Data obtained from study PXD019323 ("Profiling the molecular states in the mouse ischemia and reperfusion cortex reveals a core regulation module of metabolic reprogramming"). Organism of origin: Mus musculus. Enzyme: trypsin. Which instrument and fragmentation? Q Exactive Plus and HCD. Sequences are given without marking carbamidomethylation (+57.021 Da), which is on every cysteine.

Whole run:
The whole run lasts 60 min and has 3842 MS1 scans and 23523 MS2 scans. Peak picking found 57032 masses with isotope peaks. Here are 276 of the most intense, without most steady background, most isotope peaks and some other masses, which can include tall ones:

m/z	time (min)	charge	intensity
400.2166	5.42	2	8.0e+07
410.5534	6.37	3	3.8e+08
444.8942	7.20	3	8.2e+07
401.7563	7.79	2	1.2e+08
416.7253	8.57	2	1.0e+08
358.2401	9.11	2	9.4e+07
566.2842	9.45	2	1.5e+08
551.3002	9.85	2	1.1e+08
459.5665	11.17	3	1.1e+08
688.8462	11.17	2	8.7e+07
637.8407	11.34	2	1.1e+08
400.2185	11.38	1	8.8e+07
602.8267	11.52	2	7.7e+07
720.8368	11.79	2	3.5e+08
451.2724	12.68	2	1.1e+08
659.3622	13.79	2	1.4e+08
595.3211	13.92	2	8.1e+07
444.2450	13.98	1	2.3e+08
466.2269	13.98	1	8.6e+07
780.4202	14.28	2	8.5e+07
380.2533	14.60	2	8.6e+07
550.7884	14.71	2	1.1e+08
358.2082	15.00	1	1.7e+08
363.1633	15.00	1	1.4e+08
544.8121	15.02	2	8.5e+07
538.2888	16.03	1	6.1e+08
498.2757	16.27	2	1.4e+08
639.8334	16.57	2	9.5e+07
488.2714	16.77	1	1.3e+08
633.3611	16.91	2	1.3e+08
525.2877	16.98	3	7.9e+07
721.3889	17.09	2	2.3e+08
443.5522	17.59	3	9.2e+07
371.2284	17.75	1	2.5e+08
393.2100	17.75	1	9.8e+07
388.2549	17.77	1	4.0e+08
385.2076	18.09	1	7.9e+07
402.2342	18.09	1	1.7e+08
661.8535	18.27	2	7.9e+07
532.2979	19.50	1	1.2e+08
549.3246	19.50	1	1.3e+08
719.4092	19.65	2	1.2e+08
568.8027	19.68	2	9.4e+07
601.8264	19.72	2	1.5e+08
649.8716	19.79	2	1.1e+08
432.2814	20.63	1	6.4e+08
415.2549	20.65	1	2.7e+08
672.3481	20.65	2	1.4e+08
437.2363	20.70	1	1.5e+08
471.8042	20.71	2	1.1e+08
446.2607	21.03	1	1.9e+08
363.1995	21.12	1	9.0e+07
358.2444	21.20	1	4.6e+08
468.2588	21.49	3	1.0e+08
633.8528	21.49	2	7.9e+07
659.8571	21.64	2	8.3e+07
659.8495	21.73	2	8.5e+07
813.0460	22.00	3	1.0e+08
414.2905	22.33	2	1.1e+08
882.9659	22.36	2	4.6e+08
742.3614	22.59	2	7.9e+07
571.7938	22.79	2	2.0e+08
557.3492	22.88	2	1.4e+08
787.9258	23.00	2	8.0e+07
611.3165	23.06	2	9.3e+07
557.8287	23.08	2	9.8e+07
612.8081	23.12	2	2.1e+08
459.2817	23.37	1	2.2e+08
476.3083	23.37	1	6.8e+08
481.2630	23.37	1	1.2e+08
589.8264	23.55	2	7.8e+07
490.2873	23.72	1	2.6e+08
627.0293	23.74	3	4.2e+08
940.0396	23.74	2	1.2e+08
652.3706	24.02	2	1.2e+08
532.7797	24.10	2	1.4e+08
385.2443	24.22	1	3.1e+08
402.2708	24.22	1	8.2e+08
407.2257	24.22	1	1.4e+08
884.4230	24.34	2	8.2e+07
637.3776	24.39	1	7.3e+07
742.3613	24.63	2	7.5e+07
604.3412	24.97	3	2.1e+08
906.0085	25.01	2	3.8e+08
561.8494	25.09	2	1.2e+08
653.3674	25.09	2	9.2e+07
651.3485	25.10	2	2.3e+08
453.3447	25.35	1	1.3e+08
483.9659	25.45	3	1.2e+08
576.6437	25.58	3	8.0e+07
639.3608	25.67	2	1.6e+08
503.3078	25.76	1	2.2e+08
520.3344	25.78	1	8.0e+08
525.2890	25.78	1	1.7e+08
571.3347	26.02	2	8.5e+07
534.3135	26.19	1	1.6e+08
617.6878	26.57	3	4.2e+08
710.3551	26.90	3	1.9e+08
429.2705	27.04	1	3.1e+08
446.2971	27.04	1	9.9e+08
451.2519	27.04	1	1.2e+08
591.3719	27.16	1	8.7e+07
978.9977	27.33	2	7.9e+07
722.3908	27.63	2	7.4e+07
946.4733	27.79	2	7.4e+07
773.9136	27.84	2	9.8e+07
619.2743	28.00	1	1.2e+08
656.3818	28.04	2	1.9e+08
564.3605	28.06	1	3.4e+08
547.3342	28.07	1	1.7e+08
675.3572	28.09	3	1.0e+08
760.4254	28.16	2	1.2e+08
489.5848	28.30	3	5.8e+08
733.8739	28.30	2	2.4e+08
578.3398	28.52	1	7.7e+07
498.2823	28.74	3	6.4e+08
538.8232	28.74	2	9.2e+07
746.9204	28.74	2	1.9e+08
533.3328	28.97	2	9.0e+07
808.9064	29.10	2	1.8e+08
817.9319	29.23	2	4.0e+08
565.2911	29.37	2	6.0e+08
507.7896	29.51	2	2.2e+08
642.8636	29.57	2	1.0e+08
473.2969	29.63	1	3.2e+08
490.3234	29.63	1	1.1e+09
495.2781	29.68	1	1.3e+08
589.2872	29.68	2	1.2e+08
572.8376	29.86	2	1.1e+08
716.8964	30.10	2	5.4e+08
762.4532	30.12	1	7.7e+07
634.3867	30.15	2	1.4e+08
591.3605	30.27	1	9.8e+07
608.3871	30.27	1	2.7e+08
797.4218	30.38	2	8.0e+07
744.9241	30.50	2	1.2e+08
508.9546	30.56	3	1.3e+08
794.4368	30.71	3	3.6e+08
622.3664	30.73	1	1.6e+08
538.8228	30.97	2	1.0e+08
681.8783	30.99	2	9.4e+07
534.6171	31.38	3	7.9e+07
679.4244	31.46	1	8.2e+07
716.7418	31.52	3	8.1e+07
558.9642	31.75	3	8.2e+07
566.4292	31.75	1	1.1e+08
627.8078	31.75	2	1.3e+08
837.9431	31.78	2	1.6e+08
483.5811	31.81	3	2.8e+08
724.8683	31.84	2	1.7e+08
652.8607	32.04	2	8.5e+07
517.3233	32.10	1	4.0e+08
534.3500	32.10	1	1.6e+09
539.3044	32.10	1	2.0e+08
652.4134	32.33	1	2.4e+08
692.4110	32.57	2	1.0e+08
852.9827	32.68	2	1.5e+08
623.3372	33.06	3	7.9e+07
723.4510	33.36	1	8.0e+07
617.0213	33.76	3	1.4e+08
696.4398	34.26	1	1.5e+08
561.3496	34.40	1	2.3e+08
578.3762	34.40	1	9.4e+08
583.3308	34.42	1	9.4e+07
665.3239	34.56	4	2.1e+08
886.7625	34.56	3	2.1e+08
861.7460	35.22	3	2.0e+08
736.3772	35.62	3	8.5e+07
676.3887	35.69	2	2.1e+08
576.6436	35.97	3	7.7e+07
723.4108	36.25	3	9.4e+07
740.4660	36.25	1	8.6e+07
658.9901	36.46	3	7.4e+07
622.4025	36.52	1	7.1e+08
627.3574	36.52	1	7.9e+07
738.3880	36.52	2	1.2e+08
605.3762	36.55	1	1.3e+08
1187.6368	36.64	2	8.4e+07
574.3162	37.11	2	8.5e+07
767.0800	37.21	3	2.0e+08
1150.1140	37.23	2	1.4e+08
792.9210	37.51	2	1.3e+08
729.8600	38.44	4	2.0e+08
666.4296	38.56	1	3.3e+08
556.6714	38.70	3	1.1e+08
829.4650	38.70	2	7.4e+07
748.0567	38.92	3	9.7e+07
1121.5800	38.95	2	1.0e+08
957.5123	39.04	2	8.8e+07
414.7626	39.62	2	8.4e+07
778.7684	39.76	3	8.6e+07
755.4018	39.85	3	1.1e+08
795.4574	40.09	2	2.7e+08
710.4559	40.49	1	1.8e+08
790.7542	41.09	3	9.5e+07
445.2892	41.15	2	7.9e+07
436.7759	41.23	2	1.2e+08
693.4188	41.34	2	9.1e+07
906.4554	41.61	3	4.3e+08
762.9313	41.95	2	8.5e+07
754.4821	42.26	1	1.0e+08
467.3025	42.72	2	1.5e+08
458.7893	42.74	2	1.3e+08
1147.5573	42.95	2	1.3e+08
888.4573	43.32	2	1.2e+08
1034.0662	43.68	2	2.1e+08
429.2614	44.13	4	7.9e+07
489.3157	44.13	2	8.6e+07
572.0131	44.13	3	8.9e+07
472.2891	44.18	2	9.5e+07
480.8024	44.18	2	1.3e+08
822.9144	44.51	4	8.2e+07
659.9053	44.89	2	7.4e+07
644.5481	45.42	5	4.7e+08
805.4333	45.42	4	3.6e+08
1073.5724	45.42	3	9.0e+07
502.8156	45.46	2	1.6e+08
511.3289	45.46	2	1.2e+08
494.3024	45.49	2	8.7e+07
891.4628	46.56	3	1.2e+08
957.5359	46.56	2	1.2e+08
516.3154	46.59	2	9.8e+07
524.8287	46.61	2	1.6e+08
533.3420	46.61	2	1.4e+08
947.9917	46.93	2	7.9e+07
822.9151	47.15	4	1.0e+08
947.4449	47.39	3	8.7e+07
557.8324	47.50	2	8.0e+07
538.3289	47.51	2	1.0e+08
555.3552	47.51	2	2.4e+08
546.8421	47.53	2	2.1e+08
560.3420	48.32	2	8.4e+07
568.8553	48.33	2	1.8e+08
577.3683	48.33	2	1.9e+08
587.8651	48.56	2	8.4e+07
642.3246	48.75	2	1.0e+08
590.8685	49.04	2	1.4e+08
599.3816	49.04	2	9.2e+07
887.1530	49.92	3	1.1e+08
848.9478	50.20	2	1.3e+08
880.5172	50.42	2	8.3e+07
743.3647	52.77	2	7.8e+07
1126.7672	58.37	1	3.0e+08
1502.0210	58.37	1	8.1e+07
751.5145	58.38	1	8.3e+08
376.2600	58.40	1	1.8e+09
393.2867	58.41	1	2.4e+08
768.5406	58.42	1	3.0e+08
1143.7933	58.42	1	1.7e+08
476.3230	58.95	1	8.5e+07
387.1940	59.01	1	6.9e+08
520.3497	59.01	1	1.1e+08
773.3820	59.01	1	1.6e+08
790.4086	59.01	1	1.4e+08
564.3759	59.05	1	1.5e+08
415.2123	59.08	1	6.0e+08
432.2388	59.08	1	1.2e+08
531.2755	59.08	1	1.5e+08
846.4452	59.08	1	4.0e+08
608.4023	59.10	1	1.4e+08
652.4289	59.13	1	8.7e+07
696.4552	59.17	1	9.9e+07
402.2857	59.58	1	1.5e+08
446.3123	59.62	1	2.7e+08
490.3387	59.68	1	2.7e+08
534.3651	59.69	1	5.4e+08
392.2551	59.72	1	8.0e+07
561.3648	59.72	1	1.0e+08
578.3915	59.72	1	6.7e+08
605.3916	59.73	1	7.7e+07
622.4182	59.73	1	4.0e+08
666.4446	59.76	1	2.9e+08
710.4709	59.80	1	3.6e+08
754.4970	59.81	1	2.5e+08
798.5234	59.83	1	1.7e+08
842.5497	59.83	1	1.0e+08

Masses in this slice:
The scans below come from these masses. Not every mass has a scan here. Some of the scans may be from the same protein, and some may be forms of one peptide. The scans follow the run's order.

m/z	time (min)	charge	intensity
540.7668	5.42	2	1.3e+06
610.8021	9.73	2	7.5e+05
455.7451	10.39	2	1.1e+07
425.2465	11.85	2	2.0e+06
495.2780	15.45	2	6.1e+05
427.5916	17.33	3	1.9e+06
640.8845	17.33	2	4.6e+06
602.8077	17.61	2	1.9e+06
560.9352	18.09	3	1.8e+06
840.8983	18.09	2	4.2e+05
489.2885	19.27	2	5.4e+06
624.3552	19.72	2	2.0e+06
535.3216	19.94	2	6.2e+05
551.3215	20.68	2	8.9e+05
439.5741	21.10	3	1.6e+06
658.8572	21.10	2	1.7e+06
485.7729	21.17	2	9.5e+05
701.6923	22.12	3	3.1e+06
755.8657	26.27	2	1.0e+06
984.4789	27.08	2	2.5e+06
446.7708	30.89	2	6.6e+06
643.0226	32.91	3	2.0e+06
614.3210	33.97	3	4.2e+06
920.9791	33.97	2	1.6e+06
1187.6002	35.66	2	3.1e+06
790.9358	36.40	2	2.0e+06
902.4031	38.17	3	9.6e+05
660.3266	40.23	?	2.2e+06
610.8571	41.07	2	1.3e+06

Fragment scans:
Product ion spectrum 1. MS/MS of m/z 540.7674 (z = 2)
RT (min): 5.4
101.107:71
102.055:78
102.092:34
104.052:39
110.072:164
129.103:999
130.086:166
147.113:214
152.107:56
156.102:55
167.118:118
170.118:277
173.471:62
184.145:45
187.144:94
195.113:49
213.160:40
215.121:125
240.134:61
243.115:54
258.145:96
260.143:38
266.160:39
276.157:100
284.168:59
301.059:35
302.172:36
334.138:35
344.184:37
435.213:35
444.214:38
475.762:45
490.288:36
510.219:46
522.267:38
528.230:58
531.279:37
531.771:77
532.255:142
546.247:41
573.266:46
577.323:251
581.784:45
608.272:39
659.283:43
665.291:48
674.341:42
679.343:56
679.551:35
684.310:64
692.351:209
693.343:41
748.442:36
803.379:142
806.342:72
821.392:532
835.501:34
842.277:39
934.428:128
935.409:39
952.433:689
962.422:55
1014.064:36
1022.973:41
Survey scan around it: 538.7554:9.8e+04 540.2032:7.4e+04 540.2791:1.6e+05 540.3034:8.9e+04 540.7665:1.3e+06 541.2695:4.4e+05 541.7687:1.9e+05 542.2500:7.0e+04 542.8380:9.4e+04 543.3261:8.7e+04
What it could be:
1) KMEDSK(+86.04)EK (confidence 90%)
Peak identities:
  129.103 y1-H2O
  952.433 y7
  821.392 y6
  577.323 y4
  147.113 y1
  692.351 y5
  130.086 y1-NH3
  532.255 p-NH3²⁺
  803.379 y6-H2O
  934.428 b7
  276.157 y2
  258.145 y2-H2O
  102.055 Imm-E
  101.107 a1
  243.115 b2-NH3
  674.341 y5-H2O
  546.247 internal EDSK(+86.04)
  104.052 Imm-M
  935.409 y7-NH3
  260.143 b2
  344.184 internal K(+86.04)E
  490.288 y3
  302.172 internal SK(+86.04)

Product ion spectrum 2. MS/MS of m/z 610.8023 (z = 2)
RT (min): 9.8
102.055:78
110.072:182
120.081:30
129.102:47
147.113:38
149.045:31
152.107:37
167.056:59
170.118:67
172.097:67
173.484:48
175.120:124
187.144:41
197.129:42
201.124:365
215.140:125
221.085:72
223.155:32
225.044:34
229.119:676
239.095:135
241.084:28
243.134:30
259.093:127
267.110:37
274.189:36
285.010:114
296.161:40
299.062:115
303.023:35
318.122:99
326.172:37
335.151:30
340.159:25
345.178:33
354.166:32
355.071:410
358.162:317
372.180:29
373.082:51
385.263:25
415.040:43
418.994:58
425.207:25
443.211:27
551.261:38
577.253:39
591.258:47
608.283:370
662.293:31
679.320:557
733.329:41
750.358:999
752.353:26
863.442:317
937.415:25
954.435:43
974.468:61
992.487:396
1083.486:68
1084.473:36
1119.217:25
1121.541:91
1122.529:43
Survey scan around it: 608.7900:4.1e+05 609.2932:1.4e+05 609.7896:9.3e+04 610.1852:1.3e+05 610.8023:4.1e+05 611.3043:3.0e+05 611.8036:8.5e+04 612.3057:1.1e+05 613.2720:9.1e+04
What it could be:
1) LDELMK(+86.04)EEK (confidence 30%)
2) LDELMKEEK(+86.04) (confidence 5%)
The peaks do not settle the modification site.
Peak identities (first sequence):
  750.358 y5
  229.119 b2
  992.487 y7
  201.124 a2
  358.162 b3
  863.442 y6
  259.093 internal EE
  215.140 internal EL-CO
  102.055 Imm-E
  974.468 y7-H2O
  129.102 y1-H2O
  733.329 y5-NH3
  147.113 y1
  243.134 internal EL

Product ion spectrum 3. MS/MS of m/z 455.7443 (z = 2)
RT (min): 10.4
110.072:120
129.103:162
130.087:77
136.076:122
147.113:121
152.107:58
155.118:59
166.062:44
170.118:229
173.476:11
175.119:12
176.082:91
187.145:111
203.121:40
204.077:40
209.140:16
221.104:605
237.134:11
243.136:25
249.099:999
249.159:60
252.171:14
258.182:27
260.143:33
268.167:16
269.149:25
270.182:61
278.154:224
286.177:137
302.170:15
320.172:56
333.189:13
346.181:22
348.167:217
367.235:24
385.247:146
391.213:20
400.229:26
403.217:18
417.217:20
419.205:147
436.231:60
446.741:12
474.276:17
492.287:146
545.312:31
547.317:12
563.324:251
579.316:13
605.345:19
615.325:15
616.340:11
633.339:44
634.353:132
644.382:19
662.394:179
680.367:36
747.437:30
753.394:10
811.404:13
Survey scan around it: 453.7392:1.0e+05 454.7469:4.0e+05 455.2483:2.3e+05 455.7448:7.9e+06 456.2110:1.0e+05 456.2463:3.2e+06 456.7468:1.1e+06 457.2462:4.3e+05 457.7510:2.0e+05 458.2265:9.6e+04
What it could be:
1) VMTSK(+86.04)MK (confidence 40%)
Peak identities:
  278.154 y2
  129.103 y1-H2O
  492.287 y3
  147.113 y1
  130.087 y1-NH3
  203.121 a2
  680.367 y5
  260.143 y2-H2O
  474.276 y3-H2O
  615.325 b5-H2O
  811.404 y6
  579.316 y4
  446.741 p-H2O²⁺

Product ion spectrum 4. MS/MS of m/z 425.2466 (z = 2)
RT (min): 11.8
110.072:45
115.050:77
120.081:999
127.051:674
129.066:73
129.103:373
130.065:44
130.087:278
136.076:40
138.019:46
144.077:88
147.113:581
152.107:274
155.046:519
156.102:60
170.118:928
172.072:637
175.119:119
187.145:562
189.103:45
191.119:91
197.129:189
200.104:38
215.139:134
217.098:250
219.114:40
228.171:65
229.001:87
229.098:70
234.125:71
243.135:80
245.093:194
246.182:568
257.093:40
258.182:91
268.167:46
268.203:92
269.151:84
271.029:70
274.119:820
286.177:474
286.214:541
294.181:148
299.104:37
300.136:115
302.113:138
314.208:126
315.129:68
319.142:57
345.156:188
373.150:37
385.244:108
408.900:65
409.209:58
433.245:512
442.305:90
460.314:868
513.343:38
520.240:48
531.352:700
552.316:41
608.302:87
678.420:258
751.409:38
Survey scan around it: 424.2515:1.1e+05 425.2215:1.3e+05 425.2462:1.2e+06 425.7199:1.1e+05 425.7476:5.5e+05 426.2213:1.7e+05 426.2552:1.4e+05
What it could be:
1) GNFAK(+86.04)VK (confidence 90%)
Peak identities:
  120.081 Imm-F
  460.314 y3
  531.352 y4
  172.072 b2
  147.113 y1
  246.182 y2
  155.046 b2-NH3
  433.245 internal FAK(+86.04)
  129.103 y1-H2O
  130.087 y1-NH3
  678.420 y5
  302.113 b3-NH3
  385.244 internal AK(+86.04)V
  442.305 y3-H2O
  144.077 a2
  228.171 y2-H2O
  319.142 b3
  513.343 y4-H2O
  373.150 b4-NH3

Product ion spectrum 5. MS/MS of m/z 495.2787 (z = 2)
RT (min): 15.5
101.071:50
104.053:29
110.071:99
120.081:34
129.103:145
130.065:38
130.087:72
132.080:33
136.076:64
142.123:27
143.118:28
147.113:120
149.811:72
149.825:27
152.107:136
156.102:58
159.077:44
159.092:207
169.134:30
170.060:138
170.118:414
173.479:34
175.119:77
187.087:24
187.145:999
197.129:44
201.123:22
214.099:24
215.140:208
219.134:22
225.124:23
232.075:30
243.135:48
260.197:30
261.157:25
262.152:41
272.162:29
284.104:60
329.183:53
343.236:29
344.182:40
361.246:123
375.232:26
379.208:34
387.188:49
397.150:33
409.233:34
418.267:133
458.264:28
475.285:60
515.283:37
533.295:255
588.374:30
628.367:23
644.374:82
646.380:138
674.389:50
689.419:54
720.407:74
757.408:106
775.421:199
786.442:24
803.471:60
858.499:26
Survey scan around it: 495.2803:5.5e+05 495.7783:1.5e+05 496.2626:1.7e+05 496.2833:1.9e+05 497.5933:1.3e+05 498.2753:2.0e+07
What it could be:
1) TIELDGK(+86.04)K (confidence 90%)
Peak identities:
  187.145 a2
  533.295 y4
  215.140 b2
  775.421 y6
  129.103 y1-H2O
  646.380 y5
  418.267 y3
  361.246 y2
  147.113 y1
  757.408 y6-H2O
  130.087 y1-NH3
  387.188 internal DGK(+86.04)
  243.135 internal IE
  197.129 b2-H2O
  344.182 b3
  515.283 y4-H2O
  379.208 y6-H2O²⁺
  272.162 internal GK(+86.04)
  343.236 y2-H2O
  628.367 y5-H2O
  225.124 internal IE-H2O

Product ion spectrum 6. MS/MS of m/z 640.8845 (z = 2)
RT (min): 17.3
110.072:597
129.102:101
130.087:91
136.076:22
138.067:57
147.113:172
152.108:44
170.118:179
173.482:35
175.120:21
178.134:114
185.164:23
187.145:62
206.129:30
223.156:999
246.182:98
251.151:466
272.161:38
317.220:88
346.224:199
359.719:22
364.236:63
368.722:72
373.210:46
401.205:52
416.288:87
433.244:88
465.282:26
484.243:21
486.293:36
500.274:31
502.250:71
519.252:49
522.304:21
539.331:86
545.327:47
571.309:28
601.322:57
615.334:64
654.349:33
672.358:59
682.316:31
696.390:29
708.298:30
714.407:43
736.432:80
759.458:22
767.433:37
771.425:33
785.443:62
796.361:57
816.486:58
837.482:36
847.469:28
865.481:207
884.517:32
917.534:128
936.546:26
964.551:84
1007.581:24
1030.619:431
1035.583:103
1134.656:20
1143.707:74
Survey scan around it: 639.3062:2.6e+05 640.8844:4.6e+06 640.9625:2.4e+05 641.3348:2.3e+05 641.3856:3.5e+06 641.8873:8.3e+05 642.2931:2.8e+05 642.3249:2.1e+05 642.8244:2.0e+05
What it could be:
1) HILTGK(+86.04)EVAVK (confidence 90%)
Peak identities:
  223.156 a2
  110.072 Imm-H
  251.151 b2
  1030.619 y9
  865.481 b7
  346.224 b3-H2O
  147.113 y1
  917.534 y8
  1035.583 b9
  129.102 y1-H2O
  246.182 y2
  130.087 y1-NH3
  317.220 y3
  433.244 b7²⁺
  416.288 y4
  964.551 b8
  736.432 b6
  1143.707 y10
  368.722 b6²⁺
  502.250 internal TGK(+86.04)E
  364.236 b3
  816.486 y7
  401.205 internal GK(+86.04)E
  545.327 y5
  373.210 internal TGK(+86.04)
  272.161 internal GK(+86.04)
  837.482 a7
  486.293 internal LTGK(+86.04)
  500.274 internal GK(+86.04)EV
  847.469 b7-H2O
  465.282 b4
  359.719 b6-H2O²⁺
  759.458 y6
  522.304 b5
  1134.656 b10

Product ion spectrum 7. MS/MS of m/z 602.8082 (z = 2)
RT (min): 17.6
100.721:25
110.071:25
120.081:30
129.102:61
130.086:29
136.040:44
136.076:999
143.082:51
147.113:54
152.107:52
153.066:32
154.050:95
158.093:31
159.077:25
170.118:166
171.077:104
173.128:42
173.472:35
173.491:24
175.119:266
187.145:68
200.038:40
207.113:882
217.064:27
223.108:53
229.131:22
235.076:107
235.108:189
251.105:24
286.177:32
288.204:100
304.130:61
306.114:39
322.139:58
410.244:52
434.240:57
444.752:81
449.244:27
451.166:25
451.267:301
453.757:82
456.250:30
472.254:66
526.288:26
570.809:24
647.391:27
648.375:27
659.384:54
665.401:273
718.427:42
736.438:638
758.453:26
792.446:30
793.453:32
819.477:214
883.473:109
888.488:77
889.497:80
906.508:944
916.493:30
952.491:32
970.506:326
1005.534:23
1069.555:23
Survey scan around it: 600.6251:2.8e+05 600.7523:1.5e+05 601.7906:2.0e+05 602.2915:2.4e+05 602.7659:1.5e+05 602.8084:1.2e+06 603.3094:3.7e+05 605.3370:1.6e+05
What it could be:
1) AYSM(+15.99)AK(+86.04)YLR (confidence 90%)
Peak identities:
  136.076 Imm-Y
  906.508 y7-CH4SO
  207.113 a2
  736.438 y5
  970.506 y7
  451.267 y3
  665.401 y4
  175.119 y1
  819.477 y6-CH4SO
  235.108 b2
  883.473 y6
  235.076 internal SM(+15.99)
  288.204 y2
  304.130 b3-H2O
  322.139 b3
  434.240 y3-NH3
  223.108 internal YS-CO
  306.114 internal SM(+15.99)A
  286.177 internal AK(+86.04)
  952.491 y7-H2O
  158.093 y1-NH3
  648.375 y4-NH3
  449.244 internal AK(+86.04)Y
  647.391 y4-H2O
  217.064 internal SM(+15.99)-H2O
  451.166 b4-H2O
  251.105 internal YS
  570.809 p-CH4SO²⁺

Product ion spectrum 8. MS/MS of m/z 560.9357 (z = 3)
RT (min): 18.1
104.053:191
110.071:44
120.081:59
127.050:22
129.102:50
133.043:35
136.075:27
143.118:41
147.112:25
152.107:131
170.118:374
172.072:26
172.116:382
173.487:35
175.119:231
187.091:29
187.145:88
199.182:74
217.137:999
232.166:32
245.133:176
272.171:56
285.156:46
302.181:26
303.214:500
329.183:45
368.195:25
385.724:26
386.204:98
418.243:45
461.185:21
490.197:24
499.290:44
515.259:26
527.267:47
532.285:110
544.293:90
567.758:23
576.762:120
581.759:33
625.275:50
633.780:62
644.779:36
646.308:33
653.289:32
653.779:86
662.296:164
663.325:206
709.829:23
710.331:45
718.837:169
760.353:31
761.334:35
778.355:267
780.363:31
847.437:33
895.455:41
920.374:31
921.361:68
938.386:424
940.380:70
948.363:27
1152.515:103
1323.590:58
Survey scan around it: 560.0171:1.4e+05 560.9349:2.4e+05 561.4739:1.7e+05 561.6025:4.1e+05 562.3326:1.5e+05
What it could be:
1) MILGNK(+86.04)CDMNDKR (confidence 90%)
Peak identities:
  217.137 a2
  303.214 y2
  938.386 y7
  778.355 y6
  175.119 y1
  663.325 y5
  104.053 Imm-M
  245.133 b2
  718.837 y11²⁺
  662.296 y10²⁺
  576.762 y8²⁺
  532.285 y4
  1152.515 y8
  386.204 internal GNK(+86.04)
  653.779 y10-NH3²⁺
  921.361 y7-NH3
  633.780 y9²⁺
  1323.590 y10
  625.275 y9-NH3²⁺
  285.156 internal LGN
  329.183 internal NK(+86.04)
  418.243 y3
  710.331 y11-NH3²⁺
  499.290 internal LGNK(+86.04)
  761.334 y6-NH3
  133.043 Imm-C(cam)
  653.289 y10-H2O²⁺
  920.374 y7-H2O
  172.072 internal GN
  515.259 y4-NH3
  490.197 internal K(+86.04)CD
  709.829 y11-H2O²⁺
  567.758 y8-H2O²⁺
  461.185 y7-NH3²⁺

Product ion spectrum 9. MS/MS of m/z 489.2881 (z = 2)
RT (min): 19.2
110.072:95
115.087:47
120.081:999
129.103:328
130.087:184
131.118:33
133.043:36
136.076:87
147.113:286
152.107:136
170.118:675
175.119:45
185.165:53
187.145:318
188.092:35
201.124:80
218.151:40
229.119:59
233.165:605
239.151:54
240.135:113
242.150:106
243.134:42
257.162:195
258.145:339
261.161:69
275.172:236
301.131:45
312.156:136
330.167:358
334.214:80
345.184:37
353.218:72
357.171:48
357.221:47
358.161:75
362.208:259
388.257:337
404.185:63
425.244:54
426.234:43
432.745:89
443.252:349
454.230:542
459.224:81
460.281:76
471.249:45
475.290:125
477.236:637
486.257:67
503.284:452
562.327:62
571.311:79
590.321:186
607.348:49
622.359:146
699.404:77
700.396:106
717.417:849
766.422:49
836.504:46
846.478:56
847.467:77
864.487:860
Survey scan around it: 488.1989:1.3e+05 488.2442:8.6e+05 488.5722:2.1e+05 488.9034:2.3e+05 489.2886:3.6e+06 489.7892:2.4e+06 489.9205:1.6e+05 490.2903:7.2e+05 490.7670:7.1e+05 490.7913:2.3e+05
What it could be:
1) IFK(+86.04)DLQK (confidence 90%)
Peak identities:
  120.081 Imm-F
  864.487 y6
  717.417 y5
  477.236 internal FK(+86.04)D
  233.165 a2
  503.284 y4
  330.167 internal K(+86.04)D
  443.252 internal K(+86.04)DL
  258.145 y2-NH3
  388.257 y3
  129.103 y1-H2O
  147.113 y1
  362.208 internal FK(+86.04)
  275.172 y2
  257.162 y2-H2O
  590.321 b4
  130.087 y1-NH3
  475.290 b3
  242.150 internal LQ
  700.396 y5-NH3
  432.745 y6²⁺
  201.124 internal DL-CO
  334.214 internal FK(+86.04)-CO
  571.311 internal K(+86.04)DLQ
  699.404 y5-H2O
  261.161 b2
  486.257 y4-NH3
  562.327 a4
  229.119 internal DL
  846.478 y6-H2O

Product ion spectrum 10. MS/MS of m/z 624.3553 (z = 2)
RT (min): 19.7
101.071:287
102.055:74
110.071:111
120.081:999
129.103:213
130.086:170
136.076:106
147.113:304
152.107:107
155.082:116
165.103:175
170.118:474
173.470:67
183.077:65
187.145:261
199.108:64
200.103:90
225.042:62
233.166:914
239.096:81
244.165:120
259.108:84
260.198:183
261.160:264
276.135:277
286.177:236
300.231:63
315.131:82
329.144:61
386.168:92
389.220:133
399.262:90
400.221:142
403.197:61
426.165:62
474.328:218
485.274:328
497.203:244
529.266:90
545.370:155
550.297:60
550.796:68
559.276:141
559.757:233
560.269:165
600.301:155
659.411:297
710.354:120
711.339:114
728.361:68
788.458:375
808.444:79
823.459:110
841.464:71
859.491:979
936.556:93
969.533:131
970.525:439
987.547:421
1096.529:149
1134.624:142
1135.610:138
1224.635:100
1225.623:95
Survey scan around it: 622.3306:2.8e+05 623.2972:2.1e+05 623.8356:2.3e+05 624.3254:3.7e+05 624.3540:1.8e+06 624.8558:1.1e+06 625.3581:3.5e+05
What it could be:
1) IFQAENAK(+86.04)IK (confidence 90%)
Peak identities:
  120.081 Imm-F
  859.491 y7
  233.166 a2
  970.525 y8-NH3
  987.547 y8
  788.458 y6
  485.274 y8-H2O²⁺
  147.113 y1
  659.411 y5
  101.071 Imm-Q
  276.135 internal FQ
  261.160 b2
  286.177 internal AK(+86.04)
  474.328 y3
  129.103 y1-H2O
  260.198 y2
  130.086 y1-NH3
  545.370 y4
  1134.624 y9
  400.221 internal NAK(+86.04)
  389.220 b3
  969.533 y8-H2O
  386.168 internal AENA
  529.266 internal ENAK(+86.04)
  200.103 internal QA
  399.262 internal AK(+86.04)I
  315.131 internal AEN
  102.055 Imm-E
  329.144 internal QAE

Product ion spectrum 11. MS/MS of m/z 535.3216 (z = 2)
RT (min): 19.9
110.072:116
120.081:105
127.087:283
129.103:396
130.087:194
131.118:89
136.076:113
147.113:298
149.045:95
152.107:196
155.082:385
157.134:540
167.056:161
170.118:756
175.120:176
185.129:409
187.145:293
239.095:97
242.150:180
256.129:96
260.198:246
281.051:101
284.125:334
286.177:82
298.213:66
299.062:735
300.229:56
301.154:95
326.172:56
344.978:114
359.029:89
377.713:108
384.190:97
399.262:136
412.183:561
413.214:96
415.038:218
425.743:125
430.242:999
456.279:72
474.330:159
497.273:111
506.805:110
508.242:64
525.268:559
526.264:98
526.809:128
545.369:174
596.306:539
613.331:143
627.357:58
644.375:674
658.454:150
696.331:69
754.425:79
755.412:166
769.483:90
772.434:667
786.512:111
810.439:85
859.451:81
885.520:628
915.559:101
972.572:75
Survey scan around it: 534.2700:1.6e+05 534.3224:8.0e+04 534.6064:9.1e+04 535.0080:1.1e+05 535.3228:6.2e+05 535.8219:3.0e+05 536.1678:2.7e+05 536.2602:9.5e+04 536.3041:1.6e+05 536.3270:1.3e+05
What it could be:
1) ALLQK(+86.04)PSAR (confidence 90%)
Peak identities:
  430.242 y4
  644.375 y5
  772.434 y6
  885.520 y7
  157.134 a2
  185.129 b2
  175.120 y1
  755.412 y6-NH3
  526.809 p-NH3²⁺
  377.713 y6-H2O²⁺
  256.129 internal PSA
  413.214 y4-NH3
  754.425 y6-H2O
  298.213 b3

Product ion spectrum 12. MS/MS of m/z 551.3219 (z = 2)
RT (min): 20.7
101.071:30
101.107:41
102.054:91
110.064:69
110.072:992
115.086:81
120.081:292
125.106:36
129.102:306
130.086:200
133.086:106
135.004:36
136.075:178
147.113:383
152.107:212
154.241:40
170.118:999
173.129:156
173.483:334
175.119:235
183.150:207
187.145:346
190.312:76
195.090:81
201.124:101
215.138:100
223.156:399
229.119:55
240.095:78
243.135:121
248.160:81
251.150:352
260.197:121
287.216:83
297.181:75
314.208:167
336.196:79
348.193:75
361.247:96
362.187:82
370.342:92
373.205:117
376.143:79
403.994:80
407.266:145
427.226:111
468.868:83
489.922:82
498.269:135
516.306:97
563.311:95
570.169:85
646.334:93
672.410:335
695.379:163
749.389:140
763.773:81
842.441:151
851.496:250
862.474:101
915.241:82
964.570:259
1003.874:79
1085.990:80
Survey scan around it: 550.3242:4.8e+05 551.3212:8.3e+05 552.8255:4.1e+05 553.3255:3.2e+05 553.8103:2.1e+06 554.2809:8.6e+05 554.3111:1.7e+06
What it could be:
1) HLETK(+86.04)FLK (confidence 90%)
Peak identities:
  110.072 Imm-H
  223.156 a2
  147.113 y1
  251.150 b2
  129.102 y1-H2O
  120.081 Imm-F
  964.570 y7
  851.496 y6
  130.086 y1-NH3
  695.379 b5
  842.441 b6
  407.266 y3
  260.197 y2
  102.054 Imm-E
  362.187 b3-H2O
  348.193 b5²⁺
  101.107 Imm-K

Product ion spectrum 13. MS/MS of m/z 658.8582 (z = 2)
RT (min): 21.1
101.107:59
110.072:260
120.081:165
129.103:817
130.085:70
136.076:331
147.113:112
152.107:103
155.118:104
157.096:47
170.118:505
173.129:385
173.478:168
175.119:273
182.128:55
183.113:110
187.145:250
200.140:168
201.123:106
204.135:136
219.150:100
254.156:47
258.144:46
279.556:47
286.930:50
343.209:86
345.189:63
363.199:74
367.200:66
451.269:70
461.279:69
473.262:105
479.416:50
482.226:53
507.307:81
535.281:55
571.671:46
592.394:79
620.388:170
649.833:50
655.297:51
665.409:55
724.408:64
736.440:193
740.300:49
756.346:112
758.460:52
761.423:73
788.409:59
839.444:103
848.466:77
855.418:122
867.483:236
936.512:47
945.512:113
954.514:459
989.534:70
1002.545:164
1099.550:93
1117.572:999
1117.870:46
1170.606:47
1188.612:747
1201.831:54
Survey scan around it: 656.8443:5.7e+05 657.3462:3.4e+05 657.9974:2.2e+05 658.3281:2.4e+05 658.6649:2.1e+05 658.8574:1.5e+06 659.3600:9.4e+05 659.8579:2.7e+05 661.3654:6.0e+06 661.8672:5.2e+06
Against scan 7, the neutral mass is about 112.10 Da heavier. Recurring here: scan 7's y1, y3, y4 and y5.
What it could be:
1) KAYSMAK(+86.04)YLR (confidence 90%)
Peak identities:
  1117.572 y8
  1188.612 y9
  954.514 y7
  136.076 Imm-Y
  175.119 y1
  867.483 y6
  736.440 y5
  200.140 b2
  183.113 b2-NH3
  1099.550 y8-H2O
  363.199 b3
  451.269 y3
  345.189 b3-H2O
  101.107 a1
  182.128 b2-H2O
  665.409 y4
  1170.606 y9-H2O
  936.512 y7-H2O

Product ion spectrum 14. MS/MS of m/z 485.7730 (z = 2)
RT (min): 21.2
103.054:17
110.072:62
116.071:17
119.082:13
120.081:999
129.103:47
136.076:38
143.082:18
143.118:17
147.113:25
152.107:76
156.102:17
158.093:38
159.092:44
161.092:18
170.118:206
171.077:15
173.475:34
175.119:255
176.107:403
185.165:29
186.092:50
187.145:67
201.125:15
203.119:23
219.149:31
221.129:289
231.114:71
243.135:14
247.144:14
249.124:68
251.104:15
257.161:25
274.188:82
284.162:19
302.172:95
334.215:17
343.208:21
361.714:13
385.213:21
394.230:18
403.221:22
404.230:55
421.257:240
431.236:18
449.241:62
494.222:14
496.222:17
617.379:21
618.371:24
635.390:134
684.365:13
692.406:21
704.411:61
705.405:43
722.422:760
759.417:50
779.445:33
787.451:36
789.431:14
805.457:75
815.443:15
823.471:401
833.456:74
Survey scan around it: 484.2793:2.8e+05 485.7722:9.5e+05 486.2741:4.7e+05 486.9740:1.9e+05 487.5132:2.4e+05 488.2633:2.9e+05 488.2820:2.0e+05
What it could be:
1) FTSK(+86.04)FVR (confidence 90%)
Peak identities:
  120.081 Imm-F
  722.422 y5
  823.471 y6
  221.129 a2
  175.119 y1
  421.257 y3
  635.390 y4
  302.172 internal SK(+86.04)
  274.188 y2
  805.457 y6-H2O
  231.114 b2-H2O
  249.124 b2
  449.241 internal SK(+86.04)F
  704.411 y5-H2O
  404.230 y3-NH3
  158.093 y1-NH3
  219.149 internal FV-CO
  257.161 y2-NH3
  403.221 internal TSK(+86.04)
  617.379 y4-H2O
  284.162 internal SK(+86.04)-H2O
  247.144 internal FV
  361.714 y5²⁺

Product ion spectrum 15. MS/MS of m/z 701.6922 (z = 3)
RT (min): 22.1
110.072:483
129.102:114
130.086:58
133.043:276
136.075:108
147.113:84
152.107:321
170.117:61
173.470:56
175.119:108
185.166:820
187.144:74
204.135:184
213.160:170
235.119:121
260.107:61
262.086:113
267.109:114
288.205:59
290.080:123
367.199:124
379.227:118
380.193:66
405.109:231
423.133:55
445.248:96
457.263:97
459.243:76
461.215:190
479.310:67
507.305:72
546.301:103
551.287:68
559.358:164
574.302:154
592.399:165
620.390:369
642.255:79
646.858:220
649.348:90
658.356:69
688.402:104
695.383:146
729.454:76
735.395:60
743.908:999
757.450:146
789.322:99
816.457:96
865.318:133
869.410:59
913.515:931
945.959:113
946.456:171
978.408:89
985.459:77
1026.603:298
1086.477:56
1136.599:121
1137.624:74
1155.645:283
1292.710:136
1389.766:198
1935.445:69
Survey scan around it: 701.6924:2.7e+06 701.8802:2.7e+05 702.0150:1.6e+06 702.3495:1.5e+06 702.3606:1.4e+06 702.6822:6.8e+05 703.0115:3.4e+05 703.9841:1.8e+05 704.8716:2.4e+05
What it could be:
1) LVCEDPPHELPQEGK(+86.04)IR (confidence 85%)
Peak identities:
  743.908 y12²⁺
  913.515 y7
  185.166 a2
  110.072 Imm-H
  1026.603 y8
  1155.645 y9
  133.043 Imm-C(cam)
  405.109 internal CED
  646.858 y10²⁺
  1389.766 y11
  461.215 internal PPHE
  946.456 y15²⁺ isotope
  213.160 b2
  559.358 y4
  574.302 internal PPHEL
  695.383 y11²⁺
  1292.710 y10
  290.080 internal CE
  235.119 internal PH
  267.109 internal HE
  945.959 y15²⁺
  262.086 internal CE-CO
  175.119 y1
  688.402 y5
  457.263 y7²⁺
  816.457 y6
  1137.624 y9-H2O
  380.193 internal HEL
  260.107 internal VC
  735.395 y12-NH3²⁺
  288.205 y2

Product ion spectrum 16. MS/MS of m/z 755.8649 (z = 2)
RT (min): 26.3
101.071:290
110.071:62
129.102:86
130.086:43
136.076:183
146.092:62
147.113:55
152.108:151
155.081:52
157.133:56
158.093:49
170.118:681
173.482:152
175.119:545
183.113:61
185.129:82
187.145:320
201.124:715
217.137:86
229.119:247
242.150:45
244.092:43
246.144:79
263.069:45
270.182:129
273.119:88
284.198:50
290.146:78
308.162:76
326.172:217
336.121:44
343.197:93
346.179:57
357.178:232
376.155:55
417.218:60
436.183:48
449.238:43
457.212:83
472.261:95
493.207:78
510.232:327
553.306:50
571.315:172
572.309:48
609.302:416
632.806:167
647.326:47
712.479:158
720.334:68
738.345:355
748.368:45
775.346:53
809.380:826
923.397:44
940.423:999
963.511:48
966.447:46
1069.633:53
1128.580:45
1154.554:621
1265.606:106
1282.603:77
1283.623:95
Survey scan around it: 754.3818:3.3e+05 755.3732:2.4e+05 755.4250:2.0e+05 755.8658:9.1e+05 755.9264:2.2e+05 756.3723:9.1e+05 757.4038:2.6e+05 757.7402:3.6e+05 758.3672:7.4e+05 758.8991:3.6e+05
What it could be:
1) DLQK(+86.04)MAEVGYDR (confidence 90%)
Peak identities:
  940.423 y8
  809.380 y7
  201.124 a2
  1154.554 y9
  175.119 y1
  609.302 y5
  738.345 y6
  510.232 y4
  101.071 Imm-Q
  229.119 b2
  357.178 b3
  136.076 Imm-Y
  571.315 b4
  632.806 y10-H2O²⁺
  343.197 internal QK(+86.04)
  273.119 y2-NH3
  493.207 y4-NH3
  290.146 y2
  1282.603 y10
  720.334 y6-H2O
  417.218 internal K(+86.04)MA
  346.179 internal K(+86.04)M
  553.306 b4-H2O
  158.093 y1-NH3
  436.183 y3-NH3
  242.150 internal LQ
  923.397 y8-NH3
  336.121 internal GYD

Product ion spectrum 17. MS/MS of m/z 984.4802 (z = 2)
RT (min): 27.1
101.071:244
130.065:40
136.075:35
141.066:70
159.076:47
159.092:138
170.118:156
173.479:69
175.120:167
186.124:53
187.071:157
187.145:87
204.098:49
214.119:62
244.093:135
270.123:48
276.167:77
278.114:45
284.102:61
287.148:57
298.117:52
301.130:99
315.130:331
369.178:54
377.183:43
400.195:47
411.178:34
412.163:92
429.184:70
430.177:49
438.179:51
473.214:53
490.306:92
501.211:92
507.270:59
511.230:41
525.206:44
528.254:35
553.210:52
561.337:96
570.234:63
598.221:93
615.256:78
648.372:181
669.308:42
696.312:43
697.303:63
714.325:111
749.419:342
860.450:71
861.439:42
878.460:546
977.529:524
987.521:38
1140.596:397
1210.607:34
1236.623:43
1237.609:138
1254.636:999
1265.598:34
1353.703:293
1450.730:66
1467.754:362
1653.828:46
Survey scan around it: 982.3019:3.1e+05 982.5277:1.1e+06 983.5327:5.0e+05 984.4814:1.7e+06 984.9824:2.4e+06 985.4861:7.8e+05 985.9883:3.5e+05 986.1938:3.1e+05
What it could be:
1) ADQWNVNYVETSAK(+86.04)TR (confidence 90%)
Peak identities:
  1254.636 y10
  878.460 y7
  977.529 y8
  1140.596 y9
  1467.754 y12
  749.419 y6
  315.130 b3
  1353.703 y11
  101.071 Imm-Q
  648.372 y5
  175.120 y1
  187.071 b2
  159.092 Imm-W
  1237.609 y10-NH3
  244.093 internal DQ
  714.325 b6
  301.130 internal WN
  561.337 y4
  598.221 b5-NH3
  501.211 b4
  490.306 y3
  615.256 b5
  276.167 y2
  860.450 y7-H2O
  1450.730 y12-NH3
  697.303 b6-NH3
  214.119 internal NV
  186.124 internal NV-CO
  473.214 a4
  159.076 a2
  1653.828 y13
  278.114 internal NY
  696.312 b6-H2O
  1236.623 y10-H2O
  377.183 internal VNY
  861.439 y7-NH3
  136.075 Imm-Y

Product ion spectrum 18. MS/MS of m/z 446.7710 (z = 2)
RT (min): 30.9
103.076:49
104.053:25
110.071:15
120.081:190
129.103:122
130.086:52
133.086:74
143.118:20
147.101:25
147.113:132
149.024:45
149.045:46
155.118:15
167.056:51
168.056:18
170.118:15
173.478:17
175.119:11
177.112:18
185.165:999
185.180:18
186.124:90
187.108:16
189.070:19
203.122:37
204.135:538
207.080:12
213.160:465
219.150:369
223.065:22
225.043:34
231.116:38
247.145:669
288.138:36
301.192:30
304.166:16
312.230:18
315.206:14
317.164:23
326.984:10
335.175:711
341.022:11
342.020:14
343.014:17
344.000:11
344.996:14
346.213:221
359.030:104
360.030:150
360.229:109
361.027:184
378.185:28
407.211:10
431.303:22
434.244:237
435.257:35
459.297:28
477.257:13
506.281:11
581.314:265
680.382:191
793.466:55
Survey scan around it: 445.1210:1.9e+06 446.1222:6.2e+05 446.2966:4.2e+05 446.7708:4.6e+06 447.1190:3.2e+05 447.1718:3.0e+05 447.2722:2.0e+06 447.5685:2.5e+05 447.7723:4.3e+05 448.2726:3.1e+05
What it could be:
1) VLVFVMGK (confidence 99%)
Peak identities:
  185.165 a2
  335.175 y3
  247.145 internal VF
  204.135 y2
  213.160 b2
  219.150 internal VF-CO
  581.314 y5
  434.244 y4
  346.213 internal VFV
  680.382 y6
  120.081 Imm-F
  147.113 y1
  129.103 y1-H2O
  360.229 internal LVF
  186.124 y2-H2O
  793.466 y7
  130.086 y1-NH3
  231.116 internal VM
  203.122 internal VM-CO
  288.138 internal VMG
  378.185 internal FVM
  459.297 b4
  104.053 Imm-M
  317.164 y3-H2O
  431.303 a4
  189.070 internal MG
  312.230 b3
  187.108 y2-NH3
  477.257 internal VFVM

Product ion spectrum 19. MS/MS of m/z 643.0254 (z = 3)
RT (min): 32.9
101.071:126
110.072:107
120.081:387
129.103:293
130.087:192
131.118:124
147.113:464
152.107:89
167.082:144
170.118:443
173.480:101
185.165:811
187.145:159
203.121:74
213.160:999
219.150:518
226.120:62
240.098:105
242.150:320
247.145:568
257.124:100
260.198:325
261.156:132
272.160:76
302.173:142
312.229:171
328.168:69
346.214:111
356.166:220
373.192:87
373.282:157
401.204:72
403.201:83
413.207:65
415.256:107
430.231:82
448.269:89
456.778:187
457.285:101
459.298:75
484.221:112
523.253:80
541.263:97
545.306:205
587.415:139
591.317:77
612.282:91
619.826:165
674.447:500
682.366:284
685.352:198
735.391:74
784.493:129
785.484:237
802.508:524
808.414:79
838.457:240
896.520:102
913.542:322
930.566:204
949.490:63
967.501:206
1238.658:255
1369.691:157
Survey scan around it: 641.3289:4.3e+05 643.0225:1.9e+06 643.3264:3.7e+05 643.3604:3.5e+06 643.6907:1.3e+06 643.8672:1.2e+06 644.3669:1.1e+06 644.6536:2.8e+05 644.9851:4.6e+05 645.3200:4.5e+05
Compared with scan 18, the neutral mass is about 1034.53 Da heavier. Shared peaks include scan 18's b2, b3, b4 and y1. Shifted by that mass: scan 18's y2 to 1238.658 (y12 here), y3 to 1369.691 (y13 here).
What it could be:
1) VLVFVMGK(+86.04)EGVHGGGLNK (confidence 90%)
Peak identities:
  213.160 b2
  185.165 a2
  247.145 internal VF
  219.150 internal VF-CO
  147.113 y1
  120.081 Imm-F
  129.103 y1-H2O
  682.366 y7
  1238.658 y12
  838.457 y9
  967.501 y10
  545.306 y6
  685.352 y13²⁺
  130.087 y1-NH3
  312.229 b3
  619.826 y12²⁺
  1369.691 y13
  261.156 y2
  346.214 internal VFV
  110.072 Imm-H
  403.201 internal MGK(+86.04)
  808.414 y15²⁺
  591.317 y11²⁺
  272.160 internal GK(+86.04)
  459.298 b4
  401.204 internal GK(+86.04)E
  949.490 y10-H2O

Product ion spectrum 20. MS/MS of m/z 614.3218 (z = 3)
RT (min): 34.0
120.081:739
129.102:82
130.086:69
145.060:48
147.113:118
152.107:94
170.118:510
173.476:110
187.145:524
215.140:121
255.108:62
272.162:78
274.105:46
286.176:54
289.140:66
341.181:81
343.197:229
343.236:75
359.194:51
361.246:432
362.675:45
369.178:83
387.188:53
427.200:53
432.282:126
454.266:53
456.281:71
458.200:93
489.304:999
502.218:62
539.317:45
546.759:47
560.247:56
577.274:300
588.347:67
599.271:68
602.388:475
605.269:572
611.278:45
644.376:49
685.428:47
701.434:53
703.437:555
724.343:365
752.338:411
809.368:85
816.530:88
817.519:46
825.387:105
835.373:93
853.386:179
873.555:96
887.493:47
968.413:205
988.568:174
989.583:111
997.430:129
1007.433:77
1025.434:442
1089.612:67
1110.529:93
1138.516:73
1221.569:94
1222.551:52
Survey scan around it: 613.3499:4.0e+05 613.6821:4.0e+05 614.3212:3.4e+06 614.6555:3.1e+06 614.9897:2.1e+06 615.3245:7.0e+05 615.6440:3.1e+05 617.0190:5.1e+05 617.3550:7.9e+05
What it could be:
1) DREGFFTN(+0.98)GLTLGAK(+86.04)K (confidence 90%)
Peak identities:
  489.304 y4
  120.081 Imm-F
  605.269 b5
  703.437 y6
  187.145 internal LT-CO
  602.388 y5
  1025.434 b9
  361.246 y2
  752.338 b6
  724.343 a6
  577.274 a5
  343.197 internal GAK(+86.04)
  968.413 b8
  853.386 b7
  988.568 y9
  432.282 y3
  215.140 internal LT
  147.113 y1
  825.387 a7
  458.200 b4
  835.373 b7-H2O
  1110.529 a10
  129.102 y1-H2O
  272.162 internal GLT
  1007.433 b9-H2O
  343.236 y2-H2O
  1138.516 b10
  456.281 internal LGAK(+86.04)
  130.086 y1-NH3
  1089.612 y10
  255.108 b2-NH3
  286.176 internal AK(+86.04)
  427.200 b7²⁺
  387.188 internal TN(+0.98)GL
  1222.551 b11-NH3
  685.428 y6-H2O
  274.105 internal TN(+0.98)G
  611.278 b11-H2O²⁺

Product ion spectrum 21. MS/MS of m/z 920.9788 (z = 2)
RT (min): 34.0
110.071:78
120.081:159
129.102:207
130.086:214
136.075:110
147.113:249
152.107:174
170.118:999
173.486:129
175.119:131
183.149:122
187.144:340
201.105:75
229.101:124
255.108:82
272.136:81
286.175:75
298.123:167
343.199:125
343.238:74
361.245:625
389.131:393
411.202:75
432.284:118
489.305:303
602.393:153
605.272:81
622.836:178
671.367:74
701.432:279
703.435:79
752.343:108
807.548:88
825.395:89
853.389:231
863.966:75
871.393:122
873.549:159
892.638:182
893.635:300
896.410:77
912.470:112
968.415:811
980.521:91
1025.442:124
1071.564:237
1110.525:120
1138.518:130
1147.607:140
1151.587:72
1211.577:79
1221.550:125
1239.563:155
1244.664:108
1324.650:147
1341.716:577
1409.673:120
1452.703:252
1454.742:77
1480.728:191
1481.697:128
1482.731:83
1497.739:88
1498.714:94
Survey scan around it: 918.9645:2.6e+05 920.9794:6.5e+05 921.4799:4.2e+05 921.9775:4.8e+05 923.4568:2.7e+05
The same neutral mass as scan 20, in a different charge state and at about the same time. Recurring here: scan 20's b9, b10, y1, y2, y3, y4, y5 and y6.
What it could be:
1) DREGFFTN(+0.98)GLTLGAK(+86.04)K (confidence 90%)
Peak identities:
  968.415 b8
  361.245 y2
  489.305 y4
  147.113 y1
  853.389 b7
  130.086 y1-NH3
  129.102 y1-H2O
  1480.728 b14
  120.081 Imm-F
  873.549 y8
  1239.563 b11
  602.393 y5
  1138.518 b10
  1221.550 b11-H2O
  343.199 internal GAK(+86.04)
  1025.442 b9
  1110.525 a10
  1409.673 b13
  432.284 y3
  912.470 p-NH3²⁺
  752.343 b6
  825.395 a7
  255.108 b2-NH3
  605.272 b5
  272.136 b2
  1211.577 a11
  703.435 y6
  343.238 y2-H2O

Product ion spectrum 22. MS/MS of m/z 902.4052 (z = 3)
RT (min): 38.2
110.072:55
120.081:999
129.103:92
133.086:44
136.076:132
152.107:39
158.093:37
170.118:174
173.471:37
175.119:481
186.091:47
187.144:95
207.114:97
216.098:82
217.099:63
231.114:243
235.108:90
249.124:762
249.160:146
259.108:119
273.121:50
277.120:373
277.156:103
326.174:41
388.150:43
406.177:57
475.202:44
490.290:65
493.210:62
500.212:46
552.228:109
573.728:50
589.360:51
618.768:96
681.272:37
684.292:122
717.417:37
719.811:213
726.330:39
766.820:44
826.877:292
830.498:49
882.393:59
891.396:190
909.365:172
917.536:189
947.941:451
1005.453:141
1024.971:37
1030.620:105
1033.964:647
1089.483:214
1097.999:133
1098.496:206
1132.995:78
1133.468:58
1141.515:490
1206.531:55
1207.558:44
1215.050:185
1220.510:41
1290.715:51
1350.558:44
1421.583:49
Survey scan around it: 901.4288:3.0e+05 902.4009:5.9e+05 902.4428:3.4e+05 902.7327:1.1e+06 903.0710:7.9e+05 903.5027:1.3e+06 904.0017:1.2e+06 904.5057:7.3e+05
What it could be:
1) EFFSQGDLEK(+86.04)AMGNRPMEMMDR (confidence 90%)
Peak identities:
  120.081 Imm-F
  249.124 a2
  1033.964 y17²⁺
  1141.515 y19²⁺
  175.119 y1
  947.941 y15²⁺
  277.120 b2
  826.877 y13²⁺
  1089.483 y18-NH3²⁺
  719.811 y12²⁺
  1098.496 y18²⁺ isotope
  891.396 y14²⁺
  1215.050 y20²⁺
  909.365 y7
  1005.453 y16²⁺
  1097.999 y18²⁺
  684.292 y11²⁺
  259.108 b2-H2O
  552.228 y4
  207.114 internal FS-CO
  618.768 y10²⁺
  235.108 internal FS
  216.098 internal SQ
  1132.995 y19-NH3²⁺
  217.099 internal FS-H2O
  493.210 b4-H2O
  882.393 y14-H2O²⁺
  406.177 b3-H2O
  1206.531 y20-NH3²⁺
  273.121 y2-NH3
  1421.583 y12-NH3
  1350.558 y11-NH3
  388.150 internal SQGD
  726.330 b12-H2O²⁺
  158.093 y1-NH3
  681.272 y5

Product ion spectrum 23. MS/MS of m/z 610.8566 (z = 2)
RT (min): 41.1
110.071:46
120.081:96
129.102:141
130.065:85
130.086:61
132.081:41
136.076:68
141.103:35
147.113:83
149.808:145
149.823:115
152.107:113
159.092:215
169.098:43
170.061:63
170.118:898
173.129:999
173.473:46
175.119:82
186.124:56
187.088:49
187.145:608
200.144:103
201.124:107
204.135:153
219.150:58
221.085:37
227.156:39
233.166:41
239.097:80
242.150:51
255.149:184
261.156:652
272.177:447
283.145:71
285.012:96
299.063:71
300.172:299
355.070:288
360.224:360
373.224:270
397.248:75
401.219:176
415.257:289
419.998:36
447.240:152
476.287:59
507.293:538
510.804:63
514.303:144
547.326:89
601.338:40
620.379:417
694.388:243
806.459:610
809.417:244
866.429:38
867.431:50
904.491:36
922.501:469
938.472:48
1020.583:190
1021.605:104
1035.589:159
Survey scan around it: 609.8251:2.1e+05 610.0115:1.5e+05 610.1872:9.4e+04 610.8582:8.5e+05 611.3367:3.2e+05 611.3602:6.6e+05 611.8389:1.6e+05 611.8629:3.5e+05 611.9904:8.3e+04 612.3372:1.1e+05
What it could be:
1) SLK(+86.04)WIFVGGK (confidence 90%)
Peak identities:
  173.129 a2
  261.156 y3
  806.459 y7
  507.293 y5
  272.177 internal WI-CO
  620.379 y6
  360.224 y4
  300.172 internal WI
  415.257 b3
  373.224 internal K(+86.04)W-CO
  159.092 Imm-W
  1020.583 y8
  401.219 internal K(+86.04)W
  204.135 y2
  447.240 internal WIF
  514.303 internal LK(+86.04)W
  129.102 y1-H2O
  201.124 b2
  120.081 Imm-F
  147.113 y1
  397.248 b3-H2O
  510.804 y8²⁺
  130.086 y1-NH3
  186.124 y2-H2O
  601.338 b4

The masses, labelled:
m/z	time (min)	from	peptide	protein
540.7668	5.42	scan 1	KMEDSK(+86.04)EK	Rala
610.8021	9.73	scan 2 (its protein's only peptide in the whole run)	LDELMK(+86.04)EEK (only a guess)	Ccdc136, if the peptide is right (rests on one peptide)
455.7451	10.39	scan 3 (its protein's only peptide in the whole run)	VMTSK(+86.04)MK (only a guess)	Gpc4, if the peptide is right (rests on one peptide)
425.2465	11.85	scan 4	GNFAK(+86.04)VK	Mark2 (or a close relative)
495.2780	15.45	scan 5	TIELDGK(+86.04)K	Rab8b
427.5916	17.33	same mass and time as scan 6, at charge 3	HILTGK(+86.04)EVAVK	Mark2
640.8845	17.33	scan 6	HILTGK(+86.04)EVAVK	Mark2
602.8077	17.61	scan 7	AYSM(+15.99)AK(+86.04)YLR	Pfn2
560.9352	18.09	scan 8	MILGNK(+86.04)CDMNDKR	Rab8b
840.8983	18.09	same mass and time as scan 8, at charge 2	MILGNK(+86.04)CDMNDKR	Rab8b
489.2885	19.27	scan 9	IFK(+86.04)DLQK	Pde2a
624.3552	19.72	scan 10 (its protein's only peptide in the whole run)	IFQAENAK(+86.04)IK	Exoc8 (rests on one peptide)
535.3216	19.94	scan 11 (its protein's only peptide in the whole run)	ALLQK(+86.04)PSAR	Grm2 (rests on one peptide)
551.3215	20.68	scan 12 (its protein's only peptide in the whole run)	HLETK(+86.04)FLK	Txndc9 (rests on one peptide)
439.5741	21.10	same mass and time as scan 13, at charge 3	KAYSMAK(+86.04)YLR	Pfn2
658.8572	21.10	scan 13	KAYSMAK(+86.04)YLR	Pfn2
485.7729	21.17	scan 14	FTSK(+86.04)FVR	Mark2
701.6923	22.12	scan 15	LVCEDPPHELPQEGK(+86.04)IR	Pde2a
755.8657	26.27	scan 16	DLQK(+86.04)MAEVGYDR	Pde2a
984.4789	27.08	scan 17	ADQWNVNYVETSAK(+86.04)TR	Rala
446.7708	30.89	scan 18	VLVFVMGK	Pfn2
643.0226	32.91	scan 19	VLVFVMGK(+86.04)EGVHGGGLNK	Pfn2
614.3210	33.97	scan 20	DREGFFTN(+0.98)GLTLGAK(+86.04)K	Pfn2
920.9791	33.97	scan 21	DREGFFTN(+0.98)GLTLGAK(+86.04)K	Pfn2
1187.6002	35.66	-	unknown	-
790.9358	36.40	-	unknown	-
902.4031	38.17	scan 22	EFFSQGDLEK(+86.04)AMGNRPMEMMDR	Pde2a
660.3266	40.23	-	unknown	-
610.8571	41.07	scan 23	SLK(+86.04)WIFVGGK	Get3

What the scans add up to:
- Scans 1 and 17: 2 peptides of Ras-related protein Ral-A (Rala, P63321). These scans cover residues 146-161 and 179-186 of its 206 residues.
- Scans 4, 6 and 14: 3 peptides of Serine/threonine-protein kinase MARK2 (Mark2, Q05512). These scans cover residues 62-68, 72-82 and 635-641 of its 776 residues. 1 of the peptides could also come from a close relative.
- Scans 5 and 8: 2 peptides of Ras-related protein Rab-8B (Rab8b, P61028). These scans cover residues 49-56 and 117-129 of its 207 residues.
- Scans 7, 13, 18, 19, 20 and 21: 5 peptides of Profilin-2 (Pfn2, Q9JJV2). These scans cover residues 55-70 and 109-136 of its 140 residues.
- Scans 9, 15, 16 and 22: 4 peptides of cGMP-dependent 3',5'-cyclic phosphodiesterase (Pde2a, Q922S4). These scans cover residues 90-106, 775-789 and 828-849 of its 939 residues.